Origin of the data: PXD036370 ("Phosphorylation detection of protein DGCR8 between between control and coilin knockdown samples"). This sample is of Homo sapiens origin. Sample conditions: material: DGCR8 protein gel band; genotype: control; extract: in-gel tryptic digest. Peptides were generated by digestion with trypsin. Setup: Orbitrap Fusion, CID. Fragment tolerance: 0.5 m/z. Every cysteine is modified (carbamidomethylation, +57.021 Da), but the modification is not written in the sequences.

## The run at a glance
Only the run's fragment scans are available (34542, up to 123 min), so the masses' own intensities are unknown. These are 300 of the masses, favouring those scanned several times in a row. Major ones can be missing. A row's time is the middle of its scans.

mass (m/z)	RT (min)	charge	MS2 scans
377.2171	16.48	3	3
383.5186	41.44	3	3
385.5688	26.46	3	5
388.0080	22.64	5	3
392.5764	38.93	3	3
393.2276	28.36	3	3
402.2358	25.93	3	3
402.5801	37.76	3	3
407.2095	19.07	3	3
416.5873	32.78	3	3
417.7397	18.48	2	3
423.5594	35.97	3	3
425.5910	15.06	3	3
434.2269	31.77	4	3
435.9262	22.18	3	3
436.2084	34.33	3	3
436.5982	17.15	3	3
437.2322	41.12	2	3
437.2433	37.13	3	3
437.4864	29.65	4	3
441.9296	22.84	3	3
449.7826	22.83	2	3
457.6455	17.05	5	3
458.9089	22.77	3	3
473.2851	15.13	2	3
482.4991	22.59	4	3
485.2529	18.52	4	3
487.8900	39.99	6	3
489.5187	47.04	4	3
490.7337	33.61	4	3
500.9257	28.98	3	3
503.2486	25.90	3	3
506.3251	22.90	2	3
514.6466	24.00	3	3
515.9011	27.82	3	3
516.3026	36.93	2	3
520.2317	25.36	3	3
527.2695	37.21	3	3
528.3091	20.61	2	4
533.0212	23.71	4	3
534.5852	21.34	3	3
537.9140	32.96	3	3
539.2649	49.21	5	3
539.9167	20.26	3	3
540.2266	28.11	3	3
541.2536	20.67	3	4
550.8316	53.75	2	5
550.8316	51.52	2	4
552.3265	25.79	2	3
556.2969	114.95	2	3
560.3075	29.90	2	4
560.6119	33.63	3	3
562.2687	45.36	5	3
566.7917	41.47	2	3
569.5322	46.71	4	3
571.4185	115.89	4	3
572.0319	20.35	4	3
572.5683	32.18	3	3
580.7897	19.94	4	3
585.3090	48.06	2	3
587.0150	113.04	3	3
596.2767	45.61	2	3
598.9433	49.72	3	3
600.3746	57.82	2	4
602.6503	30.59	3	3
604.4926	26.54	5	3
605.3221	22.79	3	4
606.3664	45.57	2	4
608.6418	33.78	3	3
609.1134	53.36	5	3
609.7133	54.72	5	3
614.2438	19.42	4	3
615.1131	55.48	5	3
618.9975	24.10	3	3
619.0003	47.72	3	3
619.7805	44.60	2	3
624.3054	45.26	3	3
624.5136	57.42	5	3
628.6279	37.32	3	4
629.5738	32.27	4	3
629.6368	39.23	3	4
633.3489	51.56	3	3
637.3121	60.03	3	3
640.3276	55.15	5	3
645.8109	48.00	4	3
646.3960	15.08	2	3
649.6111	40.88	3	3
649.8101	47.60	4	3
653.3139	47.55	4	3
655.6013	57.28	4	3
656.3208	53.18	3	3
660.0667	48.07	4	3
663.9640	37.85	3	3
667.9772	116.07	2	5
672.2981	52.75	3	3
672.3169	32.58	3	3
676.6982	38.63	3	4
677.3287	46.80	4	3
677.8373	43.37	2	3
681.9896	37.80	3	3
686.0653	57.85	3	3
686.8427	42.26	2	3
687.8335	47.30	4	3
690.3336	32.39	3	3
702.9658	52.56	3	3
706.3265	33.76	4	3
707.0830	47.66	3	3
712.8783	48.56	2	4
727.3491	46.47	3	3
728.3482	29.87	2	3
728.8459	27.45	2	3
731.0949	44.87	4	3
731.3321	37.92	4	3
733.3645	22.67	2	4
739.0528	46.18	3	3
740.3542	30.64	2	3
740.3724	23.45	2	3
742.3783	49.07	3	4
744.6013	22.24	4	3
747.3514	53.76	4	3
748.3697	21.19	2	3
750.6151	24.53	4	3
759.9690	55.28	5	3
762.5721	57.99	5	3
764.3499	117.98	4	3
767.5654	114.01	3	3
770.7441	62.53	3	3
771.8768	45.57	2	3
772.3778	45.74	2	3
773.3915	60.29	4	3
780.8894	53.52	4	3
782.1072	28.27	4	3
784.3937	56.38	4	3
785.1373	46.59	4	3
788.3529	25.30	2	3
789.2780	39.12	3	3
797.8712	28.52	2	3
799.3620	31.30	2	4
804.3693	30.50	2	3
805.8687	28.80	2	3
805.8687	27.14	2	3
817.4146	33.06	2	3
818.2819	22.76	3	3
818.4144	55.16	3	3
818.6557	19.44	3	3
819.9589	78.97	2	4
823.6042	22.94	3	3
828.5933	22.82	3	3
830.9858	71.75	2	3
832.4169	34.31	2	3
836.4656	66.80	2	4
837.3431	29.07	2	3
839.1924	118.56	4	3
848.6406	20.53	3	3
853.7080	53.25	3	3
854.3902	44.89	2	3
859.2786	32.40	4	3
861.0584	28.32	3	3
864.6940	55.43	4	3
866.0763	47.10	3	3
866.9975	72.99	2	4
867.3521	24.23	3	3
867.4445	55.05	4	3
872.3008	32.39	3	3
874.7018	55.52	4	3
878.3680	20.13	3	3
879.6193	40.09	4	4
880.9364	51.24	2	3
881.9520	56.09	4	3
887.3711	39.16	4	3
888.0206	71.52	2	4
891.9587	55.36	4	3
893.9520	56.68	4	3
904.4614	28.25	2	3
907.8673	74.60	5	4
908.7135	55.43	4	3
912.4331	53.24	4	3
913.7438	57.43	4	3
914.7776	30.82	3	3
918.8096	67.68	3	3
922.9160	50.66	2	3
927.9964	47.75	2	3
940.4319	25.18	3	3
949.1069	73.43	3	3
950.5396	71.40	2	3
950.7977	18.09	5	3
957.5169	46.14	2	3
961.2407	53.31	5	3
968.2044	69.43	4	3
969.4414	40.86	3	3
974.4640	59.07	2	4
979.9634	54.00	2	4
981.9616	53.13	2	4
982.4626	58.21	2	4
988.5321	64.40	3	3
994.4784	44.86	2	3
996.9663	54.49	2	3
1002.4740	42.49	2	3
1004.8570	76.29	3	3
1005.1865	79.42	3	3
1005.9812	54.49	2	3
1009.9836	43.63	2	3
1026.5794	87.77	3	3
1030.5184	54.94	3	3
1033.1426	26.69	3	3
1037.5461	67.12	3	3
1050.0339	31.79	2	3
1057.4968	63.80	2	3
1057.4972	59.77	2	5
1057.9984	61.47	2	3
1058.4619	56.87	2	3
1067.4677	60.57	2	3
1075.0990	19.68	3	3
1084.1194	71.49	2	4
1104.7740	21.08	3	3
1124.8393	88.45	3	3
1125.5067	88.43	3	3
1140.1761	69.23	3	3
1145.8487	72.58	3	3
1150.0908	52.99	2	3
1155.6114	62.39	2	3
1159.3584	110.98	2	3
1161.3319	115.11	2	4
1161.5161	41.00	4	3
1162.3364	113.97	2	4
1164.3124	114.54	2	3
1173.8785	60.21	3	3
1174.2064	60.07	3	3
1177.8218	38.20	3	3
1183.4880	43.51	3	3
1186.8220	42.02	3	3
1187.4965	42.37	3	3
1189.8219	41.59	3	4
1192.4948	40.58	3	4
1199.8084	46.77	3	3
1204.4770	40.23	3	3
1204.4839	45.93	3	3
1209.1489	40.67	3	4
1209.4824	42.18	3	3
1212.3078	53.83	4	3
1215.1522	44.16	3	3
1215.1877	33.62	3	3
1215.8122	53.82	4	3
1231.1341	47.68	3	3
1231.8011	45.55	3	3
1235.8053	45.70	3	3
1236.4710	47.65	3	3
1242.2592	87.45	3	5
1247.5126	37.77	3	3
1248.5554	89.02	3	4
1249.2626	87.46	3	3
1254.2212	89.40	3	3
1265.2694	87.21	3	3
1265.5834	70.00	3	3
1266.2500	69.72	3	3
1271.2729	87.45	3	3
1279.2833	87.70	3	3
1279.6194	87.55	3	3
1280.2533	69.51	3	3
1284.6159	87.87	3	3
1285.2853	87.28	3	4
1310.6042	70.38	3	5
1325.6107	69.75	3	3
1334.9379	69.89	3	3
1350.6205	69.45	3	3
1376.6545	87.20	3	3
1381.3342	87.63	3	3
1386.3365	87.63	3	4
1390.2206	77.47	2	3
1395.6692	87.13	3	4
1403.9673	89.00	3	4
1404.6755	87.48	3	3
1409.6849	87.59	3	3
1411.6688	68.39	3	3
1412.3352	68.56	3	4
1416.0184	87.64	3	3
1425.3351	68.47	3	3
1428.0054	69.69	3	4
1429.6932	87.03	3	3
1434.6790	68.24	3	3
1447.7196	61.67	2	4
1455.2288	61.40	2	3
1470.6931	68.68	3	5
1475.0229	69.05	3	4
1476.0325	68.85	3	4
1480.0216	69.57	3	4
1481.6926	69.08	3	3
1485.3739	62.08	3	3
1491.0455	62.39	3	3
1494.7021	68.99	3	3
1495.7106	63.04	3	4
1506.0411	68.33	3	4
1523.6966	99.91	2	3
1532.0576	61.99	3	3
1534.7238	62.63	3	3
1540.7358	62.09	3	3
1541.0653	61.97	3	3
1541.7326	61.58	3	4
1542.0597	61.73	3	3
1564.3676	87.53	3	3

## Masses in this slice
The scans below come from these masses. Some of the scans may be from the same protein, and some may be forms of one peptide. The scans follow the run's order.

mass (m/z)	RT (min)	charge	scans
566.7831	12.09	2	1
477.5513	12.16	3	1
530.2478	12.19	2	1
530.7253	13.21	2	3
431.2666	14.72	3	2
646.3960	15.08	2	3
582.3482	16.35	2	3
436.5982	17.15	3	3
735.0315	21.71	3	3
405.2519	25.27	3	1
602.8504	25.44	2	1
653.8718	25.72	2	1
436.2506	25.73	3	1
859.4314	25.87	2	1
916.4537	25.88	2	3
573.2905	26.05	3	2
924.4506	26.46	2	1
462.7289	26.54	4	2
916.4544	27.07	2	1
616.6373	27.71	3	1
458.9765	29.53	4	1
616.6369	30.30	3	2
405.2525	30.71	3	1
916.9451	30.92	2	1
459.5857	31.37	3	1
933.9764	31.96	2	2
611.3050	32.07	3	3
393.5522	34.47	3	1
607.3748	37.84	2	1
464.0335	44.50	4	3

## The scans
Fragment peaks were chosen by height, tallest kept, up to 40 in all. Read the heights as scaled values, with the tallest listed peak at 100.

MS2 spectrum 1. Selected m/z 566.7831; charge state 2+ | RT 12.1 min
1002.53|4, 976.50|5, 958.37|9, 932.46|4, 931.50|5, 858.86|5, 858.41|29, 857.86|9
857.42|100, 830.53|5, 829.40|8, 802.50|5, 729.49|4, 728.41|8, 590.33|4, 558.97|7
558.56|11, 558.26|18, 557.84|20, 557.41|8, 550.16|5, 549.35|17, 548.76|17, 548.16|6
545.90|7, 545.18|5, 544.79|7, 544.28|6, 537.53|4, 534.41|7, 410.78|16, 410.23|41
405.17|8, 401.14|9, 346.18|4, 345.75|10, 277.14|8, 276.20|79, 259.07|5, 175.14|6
Best match: LAEEREETR
Certainty: 90%
Fragment ions:
- 175.14: y1
- 276.20: y2
- 345.75: y5^2
- 401.14: y6-H2O^2
- 405.17: y3
- 410.23: y6^2
- 534.41: y4
- 557.84: precursor-H2O^2
- 558.56: precursor-NH3^2
- 728.41: b6
- 729.49: b6 13C
- 829.40: a7
- 857.42: b7
- 931.50: y7-NH3
- 958.37: b8
- 1002.53: y8-NH3

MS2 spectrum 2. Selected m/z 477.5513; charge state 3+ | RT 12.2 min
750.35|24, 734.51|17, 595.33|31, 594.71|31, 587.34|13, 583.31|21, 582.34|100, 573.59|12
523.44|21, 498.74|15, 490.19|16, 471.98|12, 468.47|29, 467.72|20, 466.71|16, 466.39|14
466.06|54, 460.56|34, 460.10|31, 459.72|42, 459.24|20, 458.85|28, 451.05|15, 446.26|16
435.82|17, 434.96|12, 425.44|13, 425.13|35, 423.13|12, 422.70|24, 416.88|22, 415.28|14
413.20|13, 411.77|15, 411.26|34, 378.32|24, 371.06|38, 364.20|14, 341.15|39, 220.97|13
Best match: NQKSEYVM(+15.99)ACGK
Certainty: 99%
Fragment ions:
- 341.15: y6^2
- 364.20: y3
- 371.06: b3
- 422.70: y7^2
- 425.13: b7^2
- 498.74: b8^2
- 582.34: y5
- 583.31: y5 13C
- 587.34: b5
- 594.71: y10^2
- 750.35: b6

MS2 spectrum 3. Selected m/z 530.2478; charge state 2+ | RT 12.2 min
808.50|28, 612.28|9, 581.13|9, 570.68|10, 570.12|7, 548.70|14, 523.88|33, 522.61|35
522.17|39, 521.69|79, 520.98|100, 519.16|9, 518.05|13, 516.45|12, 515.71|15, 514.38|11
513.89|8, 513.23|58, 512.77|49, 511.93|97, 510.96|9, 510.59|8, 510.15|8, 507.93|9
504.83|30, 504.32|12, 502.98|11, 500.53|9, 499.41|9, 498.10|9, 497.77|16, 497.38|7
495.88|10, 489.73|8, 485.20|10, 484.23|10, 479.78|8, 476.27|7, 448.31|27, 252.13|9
Best match: NHGMGDTSIK
Certainty: 90%
Fragment ions:
- 252.13: b2
- 448.31: y4
- 497.38: b5
- 520.98: precursor-H2O^2
- 612.28: b6
- 808.50: y8

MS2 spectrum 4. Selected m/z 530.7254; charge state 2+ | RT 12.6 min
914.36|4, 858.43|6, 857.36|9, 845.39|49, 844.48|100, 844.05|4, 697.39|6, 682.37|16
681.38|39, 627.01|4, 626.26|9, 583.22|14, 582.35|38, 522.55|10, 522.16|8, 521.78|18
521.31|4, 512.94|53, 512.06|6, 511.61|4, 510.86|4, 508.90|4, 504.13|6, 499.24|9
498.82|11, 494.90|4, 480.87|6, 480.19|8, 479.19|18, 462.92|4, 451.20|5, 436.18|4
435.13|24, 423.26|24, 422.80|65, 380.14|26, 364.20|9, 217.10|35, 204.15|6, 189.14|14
Relative to scan 2, this peptide measures about 370.20 Da lighter. Recurring here: scan 2's y3, y5 and y7^2. Moved by the same mass: scan 2's b5 to 217.10 (b2 here), b6 to 380.14 (b3 here).
Best match: SEYVM(+15.99)ACGK
Certainty: 99%
Fragment ions:
- 189.14: a2
- 204.15: y2
- 217.10: b2
- 364.20: y3
- 380.14: b3
- 422.80: y7^2
- 435.13: y4
- 436.18: y4 13C
- 451.20: a4
- 479.19: b4
- 480.19: b4 13C
- 521.78: precursor-H2O^2
- 582.35: y5
- 583.22: y5 13C
- 626.26: b5
- 681.38: y6
- 682.37: y6 13C
- 697.39: b6
- 844.48: y7
- 845.39: y7 13C
- 857.36: b7
- 858.43: b7 13C
- 914.36: b8

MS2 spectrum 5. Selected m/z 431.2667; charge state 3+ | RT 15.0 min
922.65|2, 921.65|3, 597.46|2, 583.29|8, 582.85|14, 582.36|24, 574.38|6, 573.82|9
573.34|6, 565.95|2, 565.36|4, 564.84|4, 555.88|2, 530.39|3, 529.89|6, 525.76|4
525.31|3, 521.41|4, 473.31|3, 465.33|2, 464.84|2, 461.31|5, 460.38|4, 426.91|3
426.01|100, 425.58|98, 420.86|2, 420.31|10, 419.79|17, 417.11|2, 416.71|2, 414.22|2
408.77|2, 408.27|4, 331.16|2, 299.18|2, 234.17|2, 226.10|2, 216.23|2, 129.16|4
Best match: KNKPNLHILSK
Certainty: 99%
Fragment ions:
- 129.16: y1-H2O
- 226.10: b2-NH3
- 234.17: y2
- 416.71: b7^2
- 425.58: precursor-H2O^3
- 460.38: y4
- 461.31: y8^2
- 473.31: b8^2
- 525.31: y9^2
- 529.89: b9^2
- 582.85: y10^2
- 597.46: y5
- 921.65: y8
- 922.65: y8 13C

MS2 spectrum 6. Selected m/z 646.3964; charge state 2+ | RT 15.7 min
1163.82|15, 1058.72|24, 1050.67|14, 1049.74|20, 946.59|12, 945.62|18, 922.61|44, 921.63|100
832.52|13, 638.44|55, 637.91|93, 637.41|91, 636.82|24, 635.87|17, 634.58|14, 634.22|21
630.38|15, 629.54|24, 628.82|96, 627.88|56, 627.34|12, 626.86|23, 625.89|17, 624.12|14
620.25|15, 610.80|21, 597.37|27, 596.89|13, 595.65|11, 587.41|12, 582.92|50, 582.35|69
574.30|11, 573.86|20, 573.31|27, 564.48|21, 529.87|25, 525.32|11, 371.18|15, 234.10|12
The same neutral mass as scan 5, at another charge. Recurring here: that scan's b9^2, y2, y5, y8 and y9^2.
Best match: KNKPNLHILSK
Certainty: 99%
Fragment ions:
- 234.10: y2
- 371.18: b3
- 525.32: y9^2
- 529.87: b9^2
- 582.35: b5
- 597.37: y5
- 637.41: precursor-H2O^2
- 832.52: b7
- 921.63: y8
- 922.61: y8 13C
- 945.62: b8
- 946.59: b8 13C
- 1049.74: y9
- 1050.67: y9 13C
- 1058.72: b9
- 1163.82: y10

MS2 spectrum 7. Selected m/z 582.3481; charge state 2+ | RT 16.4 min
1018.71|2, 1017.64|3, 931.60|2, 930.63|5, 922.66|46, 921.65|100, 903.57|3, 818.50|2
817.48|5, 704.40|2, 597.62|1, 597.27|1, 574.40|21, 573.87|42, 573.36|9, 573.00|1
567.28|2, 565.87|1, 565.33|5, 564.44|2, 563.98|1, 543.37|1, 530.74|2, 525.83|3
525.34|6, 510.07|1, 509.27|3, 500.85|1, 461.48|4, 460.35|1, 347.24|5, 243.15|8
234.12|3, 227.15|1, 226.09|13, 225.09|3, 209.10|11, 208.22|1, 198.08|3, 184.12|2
Relative to scan 6, the neutral mass is about 128.10 Da lighter. The peaks in common include that scan's y2, y8 and y9^2. Moved by the same mass: that scan's b3 to 243.15 (b2 here), b7 to 704.40 (b6 here), b8 to 817.48 (b7 here), b9 to 930.63 (b8 here).
Best match: NKPNLHILSK
Certainty: 99%
Fragment ions:
- 225.09: b2-H2O
- 226.09: b2-NH3
- 234.12: y2
- 243.15: b2
- 347.24: y3
- 460.35: y4
- 461.48: y8^2
- 509.27: b9^2
- 525.34: y9^2
- 573.36: precursor-H2O^2
- 704.40: b6
- 817.48: b7
- 818.50: b7 13C
- 903.57: y8-H2O
- 921.65: y8
- 922.66: y8 13C
- 930.63: b8
- 931.60: b8 13C
- 1017.64: b9
- 1018.71: b9 13C

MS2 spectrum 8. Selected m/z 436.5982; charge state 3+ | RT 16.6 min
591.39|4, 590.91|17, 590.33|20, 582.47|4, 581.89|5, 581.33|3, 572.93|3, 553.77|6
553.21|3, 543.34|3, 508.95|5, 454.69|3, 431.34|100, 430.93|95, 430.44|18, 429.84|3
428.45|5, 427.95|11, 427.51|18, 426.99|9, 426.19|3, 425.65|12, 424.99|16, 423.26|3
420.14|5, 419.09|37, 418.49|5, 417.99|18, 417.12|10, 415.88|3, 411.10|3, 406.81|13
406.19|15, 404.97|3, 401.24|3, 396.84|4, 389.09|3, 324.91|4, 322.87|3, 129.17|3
Best match: none found

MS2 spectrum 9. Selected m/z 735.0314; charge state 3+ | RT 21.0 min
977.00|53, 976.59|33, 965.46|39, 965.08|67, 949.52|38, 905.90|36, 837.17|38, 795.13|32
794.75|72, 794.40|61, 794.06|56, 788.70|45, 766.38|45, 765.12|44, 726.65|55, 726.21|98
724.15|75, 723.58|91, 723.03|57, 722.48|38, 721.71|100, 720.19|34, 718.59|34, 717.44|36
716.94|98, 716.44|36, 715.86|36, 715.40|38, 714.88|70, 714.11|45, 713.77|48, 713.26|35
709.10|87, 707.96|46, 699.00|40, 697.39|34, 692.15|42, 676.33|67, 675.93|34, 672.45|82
Best match: NHGM(+15.99)GDTSIKFEVVPGKN(+0.98)QK
Certainty: 25%
Close rivals: something unlisted (prob. 75%)
Fragment ions:
- 672.45: y6
- 716.94: b13^2
- 766.38: b14^2
- 788.70: y14^2
- 965.08: b18^2
- 976.59: y18^2

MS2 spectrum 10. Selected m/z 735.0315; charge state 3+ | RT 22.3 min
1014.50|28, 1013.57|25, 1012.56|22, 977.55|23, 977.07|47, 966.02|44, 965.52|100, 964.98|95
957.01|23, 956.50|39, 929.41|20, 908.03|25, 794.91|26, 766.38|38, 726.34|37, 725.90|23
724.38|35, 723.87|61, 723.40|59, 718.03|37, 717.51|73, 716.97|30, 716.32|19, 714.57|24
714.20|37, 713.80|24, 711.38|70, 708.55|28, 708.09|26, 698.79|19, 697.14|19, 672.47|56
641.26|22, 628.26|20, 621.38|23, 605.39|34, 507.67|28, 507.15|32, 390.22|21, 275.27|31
Best match: NHGM(+15.99)GDTSIKFEVVPGKN(+0.98)QK
Certainty: 65%
Close rivals: NH(+15.99)GMGDTSIKFEVVPGKN(+0.98)QK (prob. 10%); something unlisted (prob. 25%)
Fragment ions under the best match:
- 275.27: y2
- 390.22: y3
- 605.39: b17^3
- 628.26: b6
- 672.47: y6
- 697.14: y19^3
- 708.09: b13-H2O^2
- 716.97: b13^2
- 766.38: b14^2
- 929.41: b9
- 964.98: b18^2

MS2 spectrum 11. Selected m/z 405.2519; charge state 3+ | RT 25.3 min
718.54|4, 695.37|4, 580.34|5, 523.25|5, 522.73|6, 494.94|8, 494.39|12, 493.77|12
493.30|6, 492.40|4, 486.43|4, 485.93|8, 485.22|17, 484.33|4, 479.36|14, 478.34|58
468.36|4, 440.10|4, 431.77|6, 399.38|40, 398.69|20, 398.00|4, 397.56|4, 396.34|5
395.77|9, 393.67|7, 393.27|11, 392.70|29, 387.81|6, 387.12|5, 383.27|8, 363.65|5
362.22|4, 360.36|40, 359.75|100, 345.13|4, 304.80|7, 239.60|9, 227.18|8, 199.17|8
Best match: none found

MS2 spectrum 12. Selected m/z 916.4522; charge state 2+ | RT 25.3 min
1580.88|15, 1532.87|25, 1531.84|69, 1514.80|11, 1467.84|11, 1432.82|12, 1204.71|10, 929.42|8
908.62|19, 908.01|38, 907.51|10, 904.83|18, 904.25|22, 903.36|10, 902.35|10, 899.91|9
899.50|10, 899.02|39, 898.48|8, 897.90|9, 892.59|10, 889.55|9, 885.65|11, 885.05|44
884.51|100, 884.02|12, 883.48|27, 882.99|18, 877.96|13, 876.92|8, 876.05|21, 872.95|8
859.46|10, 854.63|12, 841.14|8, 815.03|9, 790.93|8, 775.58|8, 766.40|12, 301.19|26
Best match: NHGM(+15.99)GDTSIKFEVVPGK
Certainty: 99%
Fragment ions:
- 301.19: y3
- 766.40: b14^2
- 775.58: y7
- 790.93: y15^2
- 815.03: b15^2
- 859.46: y16^2
- 907.51: precursor-H2O^2
- 929.42: b9
- 1204.71: y11 or b11
- 1432.82: b13
- 1514.80: b14-NH3
- 1531.84: b14
- 1532.87: b14 13C
- 1580.88: y15

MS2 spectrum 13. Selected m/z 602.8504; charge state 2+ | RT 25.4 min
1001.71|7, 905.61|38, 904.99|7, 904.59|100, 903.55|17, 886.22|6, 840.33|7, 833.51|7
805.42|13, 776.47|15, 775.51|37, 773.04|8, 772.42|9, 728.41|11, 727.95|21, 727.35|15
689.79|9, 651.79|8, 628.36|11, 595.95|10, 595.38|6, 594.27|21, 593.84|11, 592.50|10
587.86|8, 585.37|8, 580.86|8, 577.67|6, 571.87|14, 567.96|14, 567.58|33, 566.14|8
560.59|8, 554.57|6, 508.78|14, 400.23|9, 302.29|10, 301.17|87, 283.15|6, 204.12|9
Against scan 12, the neutral mass is about 627.20 Da lighter. Shared peaks include that scan's y3 and y7. Moved by the same mass: that scan's b13 to 805.42 (b7 here), b14 to 904.59 (b8 here).
Best match: TSIKFEVVPGK
Certainty: 99%
Fragment ions:
- 204.12: y2
- 283.15: y3-H2O
- 301.17: y3
- 400.23: y4
- 508.78: y9^2
- 593.84: precursor-H2O^2
- 628.36: y6
- 775.51: y7
- 776.47: y7 13C
- 805.42: b7
- 903.55: y8
- 904.59: b8
- 1001.71: b9

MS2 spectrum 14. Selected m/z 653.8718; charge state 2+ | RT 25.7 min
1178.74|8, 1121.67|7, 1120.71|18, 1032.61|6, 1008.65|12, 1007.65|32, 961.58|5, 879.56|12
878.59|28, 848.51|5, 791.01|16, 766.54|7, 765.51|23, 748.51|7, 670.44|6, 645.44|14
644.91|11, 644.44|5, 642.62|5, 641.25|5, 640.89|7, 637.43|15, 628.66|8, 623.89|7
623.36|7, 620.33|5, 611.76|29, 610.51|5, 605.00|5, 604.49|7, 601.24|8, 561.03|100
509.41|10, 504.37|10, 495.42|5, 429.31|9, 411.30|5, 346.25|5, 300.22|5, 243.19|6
Best match: SVIELQQYAKK
Certainty: 99%
Fragment ions:
- 300.22: b3
- 346.25: y3
- 411.30: b4-H2O
- 429.31: b4
- 495.42: y8-H2O^2
- 504.37: y8^2
- 509.41: y4
- 561.03: y9^2
- 610.51: y10^2
- 620.33: y5-NH3
- 637.43: y5
- 644.91: precursor-H2O^2
- 670.44: b6
- 748.51: y6-NH3
- 765.51: y6
- 766.54: y6 13C
- 878.59: y7
- 879.56: y7 13C
- 961.58: b8
- 1007.65: y8
- 1008.65: y8 13C
- 1032.61: b9
- 1120.71: y9
- 1121.67: y9 13C

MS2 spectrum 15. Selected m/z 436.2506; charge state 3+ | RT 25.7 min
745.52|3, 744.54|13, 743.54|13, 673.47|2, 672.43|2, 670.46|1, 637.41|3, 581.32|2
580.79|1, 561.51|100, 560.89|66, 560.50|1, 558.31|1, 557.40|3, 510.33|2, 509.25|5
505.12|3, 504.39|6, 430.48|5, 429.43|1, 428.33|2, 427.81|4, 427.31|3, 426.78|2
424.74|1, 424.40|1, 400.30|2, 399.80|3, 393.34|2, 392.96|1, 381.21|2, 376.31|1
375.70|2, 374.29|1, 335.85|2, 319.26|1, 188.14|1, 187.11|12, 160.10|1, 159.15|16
The same neutral mass as scan 14, in a different charge state and at about the same time. Shared peaks include scan 14's y4, y5, y8^2 and y9^2.
Best match: SVIELQQYAKK
Certainty: 98%
Fragment ions:
- 159.15: a2
- 187.11: b2
- 399.80: b7^2
- 430.48: precursor-H2O^3
- 504.39: y8^2
- 509.25: y4
- 510.33: y4 13C
- 560.89: y9^2
- 637.41: y5

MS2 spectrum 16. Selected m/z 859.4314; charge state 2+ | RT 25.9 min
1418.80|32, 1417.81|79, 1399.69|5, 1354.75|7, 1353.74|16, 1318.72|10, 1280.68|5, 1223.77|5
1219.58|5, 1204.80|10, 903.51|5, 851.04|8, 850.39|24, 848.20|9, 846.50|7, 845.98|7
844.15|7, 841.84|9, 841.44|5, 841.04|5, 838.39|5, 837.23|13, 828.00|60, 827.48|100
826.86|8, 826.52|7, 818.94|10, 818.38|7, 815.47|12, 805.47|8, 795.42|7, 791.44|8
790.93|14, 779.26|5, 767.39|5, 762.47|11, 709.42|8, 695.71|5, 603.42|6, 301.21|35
Relative to scan 12, the neutral mass is about 114.04 Da lighter. Recurring here: scan 12's y3 and y15^2. Moved by the same mass, divided by the ion's charge: that scan's b9 to 815.47 (b8 here), b13 to 1318.72 (b12 here), b14 to 1417.81 (b13 here), b14^2 to 709.42 (b13^2 here).
Best match: HGM(+15.99)GDTSIKFEVVPGK
Certainty: 90%
Fragment ions:
- 301.21: y3
- 709.42: b13^2
- 762.47: y14^2
- 790.93: y15^2
- 815.47: b8
- 850.39: precursor-H2O^2
- 903.51: y8
- 1204.80: y11
- 1219.58: b11
- 1318.72: b12
- 1399.69: b13-H2O
- 1417.81: b13
- 1418.80: b13 13C

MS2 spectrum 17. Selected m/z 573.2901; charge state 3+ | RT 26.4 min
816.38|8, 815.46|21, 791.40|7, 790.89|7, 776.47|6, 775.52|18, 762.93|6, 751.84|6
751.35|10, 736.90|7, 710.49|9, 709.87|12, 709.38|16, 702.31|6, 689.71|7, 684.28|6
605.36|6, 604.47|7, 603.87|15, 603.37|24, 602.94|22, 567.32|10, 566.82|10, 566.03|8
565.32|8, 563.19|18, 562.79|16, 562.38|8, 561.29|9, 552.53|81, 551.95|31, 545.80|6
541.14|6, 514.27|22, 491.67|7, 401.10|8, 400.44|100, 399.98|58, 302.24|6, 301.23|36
The same neutral mass as scan 16, in a different charge state and at about the same time. Shared peaks include scan 16's b8, b13^2, y3 and y15^2.
Best match: HGM(+15.99)GDTSIKFEVVPGK
Certainty: 95%
Fragment ions:
- 301.23: y3
- 400.44: y4
- 514.27: b5
- 545.80: b10^2
- 552.53: y10^2
- 567.32: precursor-H2O^3
- 602.94: y11^2
- 684.28: b7-H2O
- 702.31: b7
- 709.38: b13^2
- 775.52: y7
- 776.47: y7 13C
- 790.89: y15^2
- 815.46: b8
- 816.38: b8 13C

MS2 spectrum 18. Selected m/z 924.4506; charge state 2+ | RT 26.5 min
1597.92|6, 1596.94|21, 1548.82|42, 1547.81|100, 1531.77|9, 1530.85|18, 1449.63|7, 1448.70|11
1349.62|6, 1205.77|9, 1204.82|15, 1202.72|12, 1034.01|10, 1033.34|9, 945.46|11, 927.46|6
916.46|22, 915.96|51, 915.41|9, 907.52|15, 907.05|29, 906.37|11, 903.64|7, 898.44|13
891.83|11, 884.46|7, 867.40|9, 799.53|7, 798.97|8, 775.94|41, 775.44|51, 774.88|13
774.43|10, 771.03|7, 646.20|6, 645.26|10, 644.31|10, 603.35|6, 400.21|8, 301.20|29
Compared with scan 12, the neutral mass is about 16.00 Da heavier. Recurring here: that scan's y3 and y7. Shifted by that mass, divided by the ion's charge: that scan's b9 to 945.46, b13 to 1448.70, b14 to 1547.81, b14^2 to 774.43, y15 to 1596.94.
Best match: NHGM(+31.99)GDTSIKFEVVPGK
Certainty: 85%
Close rivals: something unlisted (prob. 15%)
Fragment ions:
- 301.20: y3
- 400.21: y4
- 603.35: y11^2
- 644.31: b6
- 774.43: b14^2
- 775.44: y7
- 798.97: y15^2
- 867.40: y16^2
- 903.64: y8
- 915.41: precursor-H2O^2
- 927.46: b9-H2O
- 945.46: b9
- 1202.72: b11-H2O
- 1204.82: y11
- 1205.77: y11 13C
- 1349.62: b12
- 1448.70: b13
- 1449.63: b13 13C
- 1530.85: b14-NH3
- 1531.77: b14-NH3 13C
- 1547.81: b14
- 1548.82: b14 13C
- 1596.94: y15
- 1597.92: y15 13C

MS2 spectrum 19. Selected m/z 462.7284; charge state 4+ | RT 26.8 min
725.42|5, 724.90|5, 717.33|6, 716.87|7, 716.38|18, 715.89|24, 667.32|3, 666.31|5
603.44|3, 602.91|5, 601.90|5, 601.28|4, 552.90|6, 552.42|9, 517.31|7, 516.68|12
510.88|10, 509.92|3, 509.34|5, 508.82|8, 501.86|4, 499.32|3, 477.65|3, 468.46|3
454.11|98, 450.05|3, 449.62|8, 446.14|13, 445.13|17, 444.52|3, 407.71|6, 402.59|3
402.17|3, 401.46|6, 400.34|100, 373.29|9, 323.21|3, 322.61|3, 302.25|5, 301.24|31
Relative to scan 13, the neutral mass is about 643.20 Da heavier. Shared peaks include that scan's y3, y4 and y9^2.
Best match: NHGM(+31.99)GDTSIKFEVVPGK
Certainty: 85%
Close rivals: something unlisted (prob. 15%)
Fragment ions:
- 301.24: y3
- 373.29: b7^2
- 400.34: y4
- 401.46: y4 13C
- 454.11: b4-H2O
- 499.32: y5
- 508.82: y9^2
- 516.68: b14^3
- 552.42: y10^2
- 715.89: b13-H2O^2

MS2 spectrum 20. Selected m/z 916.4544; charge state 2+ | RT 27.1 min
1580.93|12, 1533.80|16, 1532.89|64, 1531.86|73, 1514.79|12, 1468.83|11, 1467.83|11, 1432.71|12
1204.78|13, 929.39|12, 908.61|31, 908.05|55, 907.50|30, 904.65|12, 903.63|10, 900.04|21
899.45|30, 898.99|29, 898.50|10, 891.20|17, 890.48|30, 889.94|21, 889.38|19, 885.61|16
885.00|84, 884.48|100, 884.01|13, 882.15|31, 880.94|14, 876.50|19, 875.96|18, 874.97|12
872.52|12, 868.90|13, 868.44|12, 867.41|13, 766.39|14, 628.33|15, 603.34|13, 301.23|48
Same precursor as scan 12, but 2 min later. Shared peaks include scan 12's b9, b13, b14, y3 and y15.
Best match: NHGM(+15.99)GDTSIKFEVVPGK
Certainty: 90%
Fragment ions:
- 301.23: y3
- 628.33: b6
- 903.63: y8
- 907.50: precursor-H2O^2
- 929.39: b9
- 1204.78: y11
- 1432.71: b13
- 1514.79: b14-NH3
- 1531.86: b14
- 1532.89: b14 13C
- 1580.93: y15

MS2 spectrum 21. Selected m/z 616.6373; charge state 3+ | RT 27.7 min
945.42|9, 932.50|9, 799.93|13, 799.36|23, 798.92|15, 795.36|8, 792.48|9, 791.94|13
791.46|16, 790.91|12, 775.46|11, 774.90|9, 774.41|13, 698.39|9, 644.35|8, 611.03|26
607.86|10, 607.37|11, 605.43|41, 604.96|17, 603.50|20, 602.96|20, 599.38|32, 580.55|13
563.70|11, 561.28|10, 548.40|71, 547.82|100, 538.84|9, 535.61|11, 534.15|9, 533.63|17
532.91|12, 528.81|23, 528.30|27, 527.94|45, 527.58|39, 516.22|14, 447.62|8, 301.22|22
Best match: NHGM(+31.99)GDTSIKFEVVPGK
Certainty: 40%
Close rivals: something unlisted (prob. 60%)
Fragment ions:
- 301.22: y3
- 528.30: b10-H2O^2
- 602.96: y11^2
- 644.35: b6
- 774.41: b14^2
- 799.36: y15^2
- 945.42: b9

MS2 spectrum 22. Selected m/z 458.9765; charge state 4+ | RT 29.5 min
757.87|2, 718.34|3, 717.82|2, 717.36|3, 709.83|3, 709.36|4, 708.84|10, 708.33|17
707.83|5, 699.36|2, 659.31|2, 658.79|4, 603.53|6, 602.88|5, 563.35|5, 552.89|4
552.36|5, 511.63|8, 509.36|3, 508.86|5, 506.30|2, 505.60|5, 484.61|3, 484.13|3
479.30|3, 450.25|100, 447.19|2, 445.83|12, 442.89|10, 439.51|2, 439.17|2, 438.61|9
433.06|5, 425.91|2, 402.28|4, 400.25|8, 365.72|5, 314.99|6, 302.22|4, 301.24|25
Compared with scan 19, this peptide measures about 15.01 Da lighter. Recurring here: that scan's y3 and y10^2. Moved by the same mass, divided by the ion's charge: that scan's b14^3 to 511.63.
Best match: N(+0.98)HGM(+15.99)GDTSIKFEVVPGK
Certainty: 75%
Close rivals: N(+0.98)H(+15.99)GMGDTSIKFEVVPGK (prob. 15%)
Fragment ions under the best match:
- 301.24: y3
- 439.17: b4-H2O
- 445.83: b12^3
- 511.63: b14^3
- 552.36: y10^2
- 708.33: b13-H2O^2

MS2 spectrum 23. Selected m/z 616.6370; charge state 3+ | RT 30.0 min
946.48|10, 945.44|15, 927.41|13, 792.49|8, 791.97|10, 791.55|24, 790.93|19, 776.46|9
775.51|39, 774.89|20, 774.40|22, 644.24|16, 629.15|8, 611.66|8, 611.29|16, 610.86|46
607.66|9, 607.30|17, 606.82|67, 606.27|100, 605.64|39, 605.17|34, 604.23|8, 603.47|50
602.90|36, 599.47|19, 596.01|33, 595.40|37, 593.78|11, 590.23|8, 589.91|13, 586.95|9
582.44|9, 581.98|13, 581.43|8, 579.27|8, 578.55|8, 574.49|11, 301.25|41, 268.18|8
Best match: NH(+15.99)GM(+15.99)GDTSIKFEVVPGK
Certainty: 40%
Close rivals: something unlisted (prob. 60%)
Fragment ions:
- 268.18: b2
- 301.25: y3
- 602.90: y11^2
- 644.24: b6
- 774.40: b14^2
- 775.51: y7
- 776.46: y7 13C
- 790.93: y15^2
- 927.41: b9-H2O
- 945.44: b9
- 946.48: b9 13C

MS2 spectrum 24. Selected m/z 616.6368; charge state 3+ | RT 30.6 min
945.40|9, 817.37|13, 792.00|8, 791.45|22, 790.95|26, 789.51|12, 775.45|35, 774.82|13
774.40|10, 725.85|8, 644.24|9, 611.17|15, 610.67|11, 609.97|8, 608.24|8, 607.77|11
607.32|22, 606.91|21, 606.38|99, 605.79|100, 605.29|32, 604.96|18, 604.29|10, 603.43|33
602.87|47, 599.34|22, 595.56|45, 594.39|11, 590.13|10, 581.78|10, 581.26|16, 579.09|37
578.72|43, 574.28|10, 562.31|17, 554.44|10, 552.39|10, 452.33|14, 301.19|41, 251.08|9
Best match: NH(+15.99)GM(+15.99)GDTSIKFEVVPGK
Certainty: 40%
Close rivals: something unlisted (prob. 60%)
Fragment ions:
- 251.08: b2-NH3
- 301.19: y3
- 452.33: y8^2
- 552.39: y10^2
- 578.72: y16^3
- 602.87: y11^2
- 644.24: b6
- 774.82: b14^2
- 775.45: y7
- 790.95: y15^2
- 945.40: b9

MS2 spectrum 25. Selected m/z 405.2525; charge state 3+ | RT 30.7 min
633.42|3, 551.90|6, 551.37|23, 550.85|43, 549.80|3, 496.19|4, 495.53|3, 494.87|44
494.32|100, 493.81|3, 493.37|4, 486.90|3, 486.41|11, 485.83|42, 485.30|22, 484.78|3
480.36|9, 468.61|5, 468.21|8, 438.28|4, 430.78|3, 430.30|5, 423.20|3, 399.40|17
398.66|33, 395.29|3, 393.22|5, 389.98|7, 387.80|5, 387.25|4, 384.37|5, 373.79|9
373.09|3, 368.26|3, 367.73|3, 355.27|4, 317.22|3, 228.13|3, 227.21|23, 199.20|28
Best match: ILQLLH(+15.99)PHVK
Certainty: 45%
Close rivals: ILQLLHPH(+15.99)VK (prob. 25%); something unlisted (prob. 30%)
Fragment ions under the best match:
- 199.20: a2
- 227.21: b2
- 317.22: y5^2
- 355.27: b3
- 373.79: y6^2
- 399.40: precursor-H2O^3
- 430.30: y7^2
- 480.36: y4
- 484.78: b8^2
- 494.32: y8^2
- 550.85: y9^2
- 633.42: y5

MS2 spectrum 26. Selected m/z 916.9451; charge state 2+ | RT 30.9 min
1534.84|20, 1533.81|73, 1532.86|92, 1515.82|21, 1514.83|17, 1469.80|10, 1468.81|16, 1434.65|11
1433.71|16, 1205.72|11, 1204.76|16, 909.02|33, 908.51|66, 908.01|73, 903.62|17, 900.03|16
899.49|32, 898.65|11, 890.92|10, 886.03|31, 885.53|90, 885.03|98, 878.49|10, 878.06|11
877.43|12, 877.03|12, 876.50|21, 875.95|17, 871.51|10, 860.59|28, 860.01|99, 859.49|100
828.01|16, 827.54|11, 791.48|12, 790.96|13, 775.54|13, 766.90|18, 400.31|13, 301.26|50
Against scan 20, this peptide measures about 0.98 Da heavier. The peaks in common include scan 20's y3, y8 and y11.
Best match: N(+0.98)HGM(+15.99)GDTSIKFEVVPGK
Certainty: 95%
Fragment ions:
- 301.26: y3
- 400.31: y4
- 766.90: b14^2
- 775.54: y7
- 790.96: y15^2
- 859.49: y16^2
- 903.62: y8
- 908.01: precursor-H2O^2
- 1204.76: y11
- 1205.72: y11 13C
- 1433.71: b13
- 1434.65: b13 13C
- 1514.83: b14-H2O
- 1515.82: b14-NH3
- 1532.86: b14
- 1533.81: b14 13C

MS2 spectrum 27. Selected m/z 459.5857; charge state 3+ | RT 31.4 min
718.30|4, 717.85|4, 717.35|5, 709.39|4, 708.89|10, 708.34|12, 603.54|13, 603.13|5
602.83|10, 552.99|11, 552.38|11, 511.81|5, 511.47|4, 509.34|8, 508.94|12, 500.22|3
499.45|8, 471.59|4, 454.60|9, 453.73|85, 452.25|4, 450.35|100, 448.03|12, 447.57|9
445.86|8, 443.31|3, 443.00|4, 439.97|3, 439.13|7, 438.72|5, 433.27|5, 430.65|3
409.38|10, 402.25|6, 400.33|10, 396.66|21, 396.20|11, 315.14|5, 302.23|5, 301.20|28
Against scan 13, this peptide measures about 172.05 Da heavier. Recurring here: that scan's y3, y4 and y9^2.
Best match: GDTSIKFEVVPGK
Certainty: 99%
Fragment ions:
- 301.20: y3
- 400.33: y4
- 453.73: precursor-H2O^3
- 499.45: y5
- 508.94: y9^2
- 552.38: y10^2
- 602.83: y11^2

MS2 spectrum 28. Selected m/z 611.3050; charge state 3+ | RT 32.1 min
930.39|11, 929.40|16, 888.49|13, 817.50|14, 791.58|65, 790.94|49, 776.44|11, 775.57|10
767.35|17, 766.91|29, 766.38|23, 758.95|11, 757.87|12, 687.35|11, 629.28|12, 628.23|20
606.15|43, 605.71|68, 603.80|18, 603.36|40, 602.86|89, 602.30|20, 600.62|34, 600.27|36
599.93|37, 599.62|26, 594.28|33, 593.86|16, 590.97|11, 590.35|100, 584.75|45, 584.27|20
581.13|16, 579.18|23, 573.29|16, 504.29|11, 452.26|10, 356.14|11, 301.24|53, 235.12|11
Same neutral mass as scan 12, at another charge, but 7 min later. Shared peaks include scan 12's b9, b14^2, y3, y7 and y15^2.
Best match: NHGM(+15.99)GDTSIKFEVVPGK
Certainty: 90%
Fragment ions:
- 235.12: b2-NH3
- 301.24: y3
- 452.26: y8^2
- 593.86: b11-H2O^2 or y11-H2O^2
- 602.86: y11^2 or b11^2
- 605.71: precursor-H2O^3
- 628.23: b6 or y6
- 766.38: b14^2
- 775.57: y7
- 790.94: y15^2
- 929.40: b9
- 930.39: b9 13C

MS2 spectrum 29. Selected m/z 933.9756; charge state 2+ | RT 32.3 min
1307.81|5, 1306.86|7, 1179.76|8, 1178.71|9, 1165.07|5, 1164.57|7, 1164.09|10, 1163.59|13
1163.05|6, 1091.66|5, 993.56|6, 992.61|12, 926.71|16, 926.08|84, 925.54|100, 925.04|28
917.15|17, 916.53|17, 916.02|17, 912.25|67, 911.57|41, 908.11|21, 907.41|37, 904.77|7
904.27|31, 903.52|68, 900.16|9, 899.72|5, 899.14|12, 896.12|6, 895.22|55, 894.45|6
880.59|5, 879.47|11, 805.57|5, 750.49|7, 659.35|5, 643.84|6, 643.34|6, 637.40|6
Best match: QETSDKSVIELQQYAK
Certainty: 99%
Fragment ions:
- 637.40: y5
- 750.49: y6
- 805.57: y14^2
- 879.47: y7
- 880.59: y7 13C
- 925.04: precursor-H2O^2
- 992.61: y8
- 993.56: y8 13C
- 1091.66: y9
- 1178.71: y10
- 1179.76: y10 13C
- 1306.86: y11
- 1307.81: y11 13C

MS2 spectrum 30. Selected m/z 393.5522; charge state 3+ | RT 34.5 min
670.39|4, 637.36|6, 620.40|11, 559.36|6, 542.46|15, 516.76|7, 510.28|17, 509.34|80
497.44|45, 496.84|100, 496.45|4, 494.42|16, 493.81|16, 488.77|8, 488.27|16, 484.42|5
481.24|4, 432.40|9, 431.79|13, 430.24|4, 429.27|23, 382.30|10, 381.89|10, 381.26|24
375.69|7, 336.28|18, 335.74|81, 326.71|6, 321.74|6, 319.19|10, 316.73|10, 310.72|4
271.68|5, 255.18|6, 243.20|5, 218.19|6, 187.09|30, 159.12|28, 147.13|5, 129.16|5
Compared with scan 14, the neutral mass is about 128.09 Da lighter. Shared peaks include scan 14's b4 and b6. Moved by the same mass, divided by the ion's charge: that scan's y3 to 218.19 (y2 here), y4 to 381.26 (y3 here), y5 to 509.34 (y4 here), y6 to 637.36 (y5 here), y9^2 to 496.84 (y8^2 here).
Best match: SVIELQQYAK
Certainty: 99%
Fragment ions:
- 129.16: y1-H2O
- 147.13: y1
- 159.12: a2
- 187.09: b2
- 218.19: y2
- 255.18: y4^2
- 271.68: b5^2
- 319.19: y5^2
- 326.71: b6-H2O^2
- 335.74: b6^2
- 375.69: y6^2
- 381.26: y3
- 429.27: b4
- 430.24: b4 13C
- 481.24: b8^2
- 496.84: y8^2
- 509.34: y4
- 510.28: y4 13C
- 516.76: b9^2
- 542.46: b5
- 637.36: y5
- 670.39: b6

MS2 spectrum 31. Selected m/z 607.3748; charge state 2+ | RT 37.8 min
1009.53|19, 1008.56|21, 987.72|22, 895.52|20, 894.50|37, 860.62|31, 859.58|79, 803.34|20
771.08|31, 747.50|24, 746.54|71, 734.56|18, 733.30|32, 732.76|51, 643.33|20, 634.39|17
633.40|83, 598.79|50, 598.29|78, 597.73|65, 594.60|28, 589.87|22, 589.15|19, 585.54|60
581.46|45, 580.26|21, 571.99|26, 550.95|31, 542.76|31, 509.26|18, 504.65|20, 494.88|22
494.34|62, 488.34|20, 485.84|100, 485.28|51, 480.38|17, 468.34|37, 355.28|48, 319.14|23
Best match: ILQLLH(+15.99)PHVK
Certainty: 75%
Close rivals: something unlisted (prob. 25%)
Fragment ions:
- 355.28: b3
- 468.34: b4
- 480.38: y4
- 494.34: y8^2
- 550.95: y9^2
- 581.46: b5
- 598.29: precursor-H2O^2
- 633.40: y5
- 634.39: y5 13C
- 734.56: b6
- 746.54: y6
- 747.50: y6 13C
- 859.58: y7
- 860.62: y7 13C
- 987.72: y8

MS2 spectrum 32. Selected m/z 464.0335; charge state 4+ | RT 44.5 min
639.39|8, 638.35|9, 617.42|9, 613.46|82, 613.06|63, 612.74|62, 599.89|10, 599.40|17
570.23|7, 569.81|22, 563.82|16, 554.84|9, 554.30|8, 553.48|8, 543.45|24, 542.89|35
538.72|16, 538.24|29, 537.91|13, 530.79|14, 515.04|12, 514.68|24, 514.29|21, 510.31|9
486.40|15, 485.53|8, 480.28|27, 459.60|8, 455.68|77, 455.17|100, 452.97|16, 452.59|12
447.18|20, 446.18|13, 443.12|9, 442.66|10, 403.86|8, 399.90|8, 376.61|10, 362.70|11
Best match: QLASQKILQLLHPHVK
Certainty: 99%
Fragment ions:
- 459.60: precursor-H2O^4
- 480.28: y4
- 486.40: y8^2
- 510.31: b5-H2O
- 542.89: y9^2
- 599.40: y10^2 or y5-H2O
- 617.42: y5

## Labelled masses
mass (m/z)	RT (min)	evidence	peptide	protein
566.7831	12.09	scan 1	LAEEREETR	DGCR8
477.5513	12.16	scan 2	NQKSEYVM(+15.99)ACGK	DGCR8
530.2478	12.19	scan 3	NHGMGDTSIK	DGCR8
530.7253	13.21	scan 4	SEYVM(+15.99)ACGK	DGCR8
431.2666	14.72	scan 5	KNKPNLHILSK	DGCR8
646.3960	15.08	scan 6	KNKPNLHILSK	DGCR8
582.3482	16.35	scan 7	NKPNLHILSK	DGCR8
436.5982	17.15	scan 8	not assigned	-
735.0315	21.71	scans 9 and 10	NHGM(+15.99)GDTSIKFEVVPGKN(+0.98)QK (uncertain)	DGCR8, if the peptide is right
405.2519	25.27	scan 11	not assigned	-
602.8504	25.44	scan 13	TSIKFEVVPGK	DGCR8
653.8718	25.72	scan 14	SVIELQQYAKK	DGCR8
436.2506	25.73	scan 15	SVIELQQYAKK	DGCR8
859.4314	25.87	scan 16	HGM(+15.99)GDTSIKFEVVPGK	DGCR8
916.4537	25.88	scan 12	NHGM(+15.99)GDTSIKFEVVPGK	DGCR8
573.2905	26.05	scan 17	HGM(+15.99)GDTSIKFEVVPGK	DGCR8
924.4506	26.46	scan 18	NHGM(+31.99)GDTSIKFEVVPGK	DGCR8
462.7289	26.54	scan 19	NHGM(+31.99)GDTSIKFEVVPGK	DGCR8
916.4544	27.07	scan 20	NHGM(+15.99)GDTSIKFEVVPGK	DGCR8
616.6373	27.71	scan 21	NHGM(+31.99)GDTSIKFEVVPGK (only a guess)	DGCR8, if the peptide is right
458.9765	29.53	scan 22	N(+0.98)HGM(+15.99)GDTSIKFEVVPGK (site uncertain)	DGCR8
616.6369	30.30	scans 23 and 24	NH(+15.99)GM(+15.99)GDTSIKFEVVPGK (only a guess)	DGCR8, if the peptide is right
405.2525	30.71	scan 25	ILQLLH(+15.99)PHVK (only a guess)	DGCR8, if the peptide is right
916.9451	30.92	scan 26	N(+0.98)HGM(+15.99)GDTSIKFEVVPGK	DGCR8
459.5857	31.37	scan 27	GDTSIKFEVVPGK	DGCR8
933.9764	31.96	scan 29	QETSDKSVIELQQYAK	DGCR8
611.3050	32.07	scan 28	NHGM(+15.99)GDTSIKFEVVPGK	DGCR8
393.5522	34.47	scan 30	SVIELQQYAK	DGCR8
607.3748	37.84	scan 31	ILQLLH(+15.99)PHVK (uncertain)	DGCR8, if the peptide is right
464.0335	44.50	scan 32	QLASQKILQLLHPHVK	DGCR8

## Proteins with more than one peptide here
- Scans 1, 2, 3, 4, 5, 6, 7, 12, 13, 14, 15, 16, 17, 18, 19, 20, 22, 26, 27, 28, 29, 30 and 32: 14 peptides of Microprocessor complex subunit DGCR8 (DGCR8, Q8WYQ5). These scans cover residues 631-659, 674-689, 708-734 and 742-750 of its 773 residues. Scans 9, 10, 21, 23, 24, 25 and 31 may belong here too.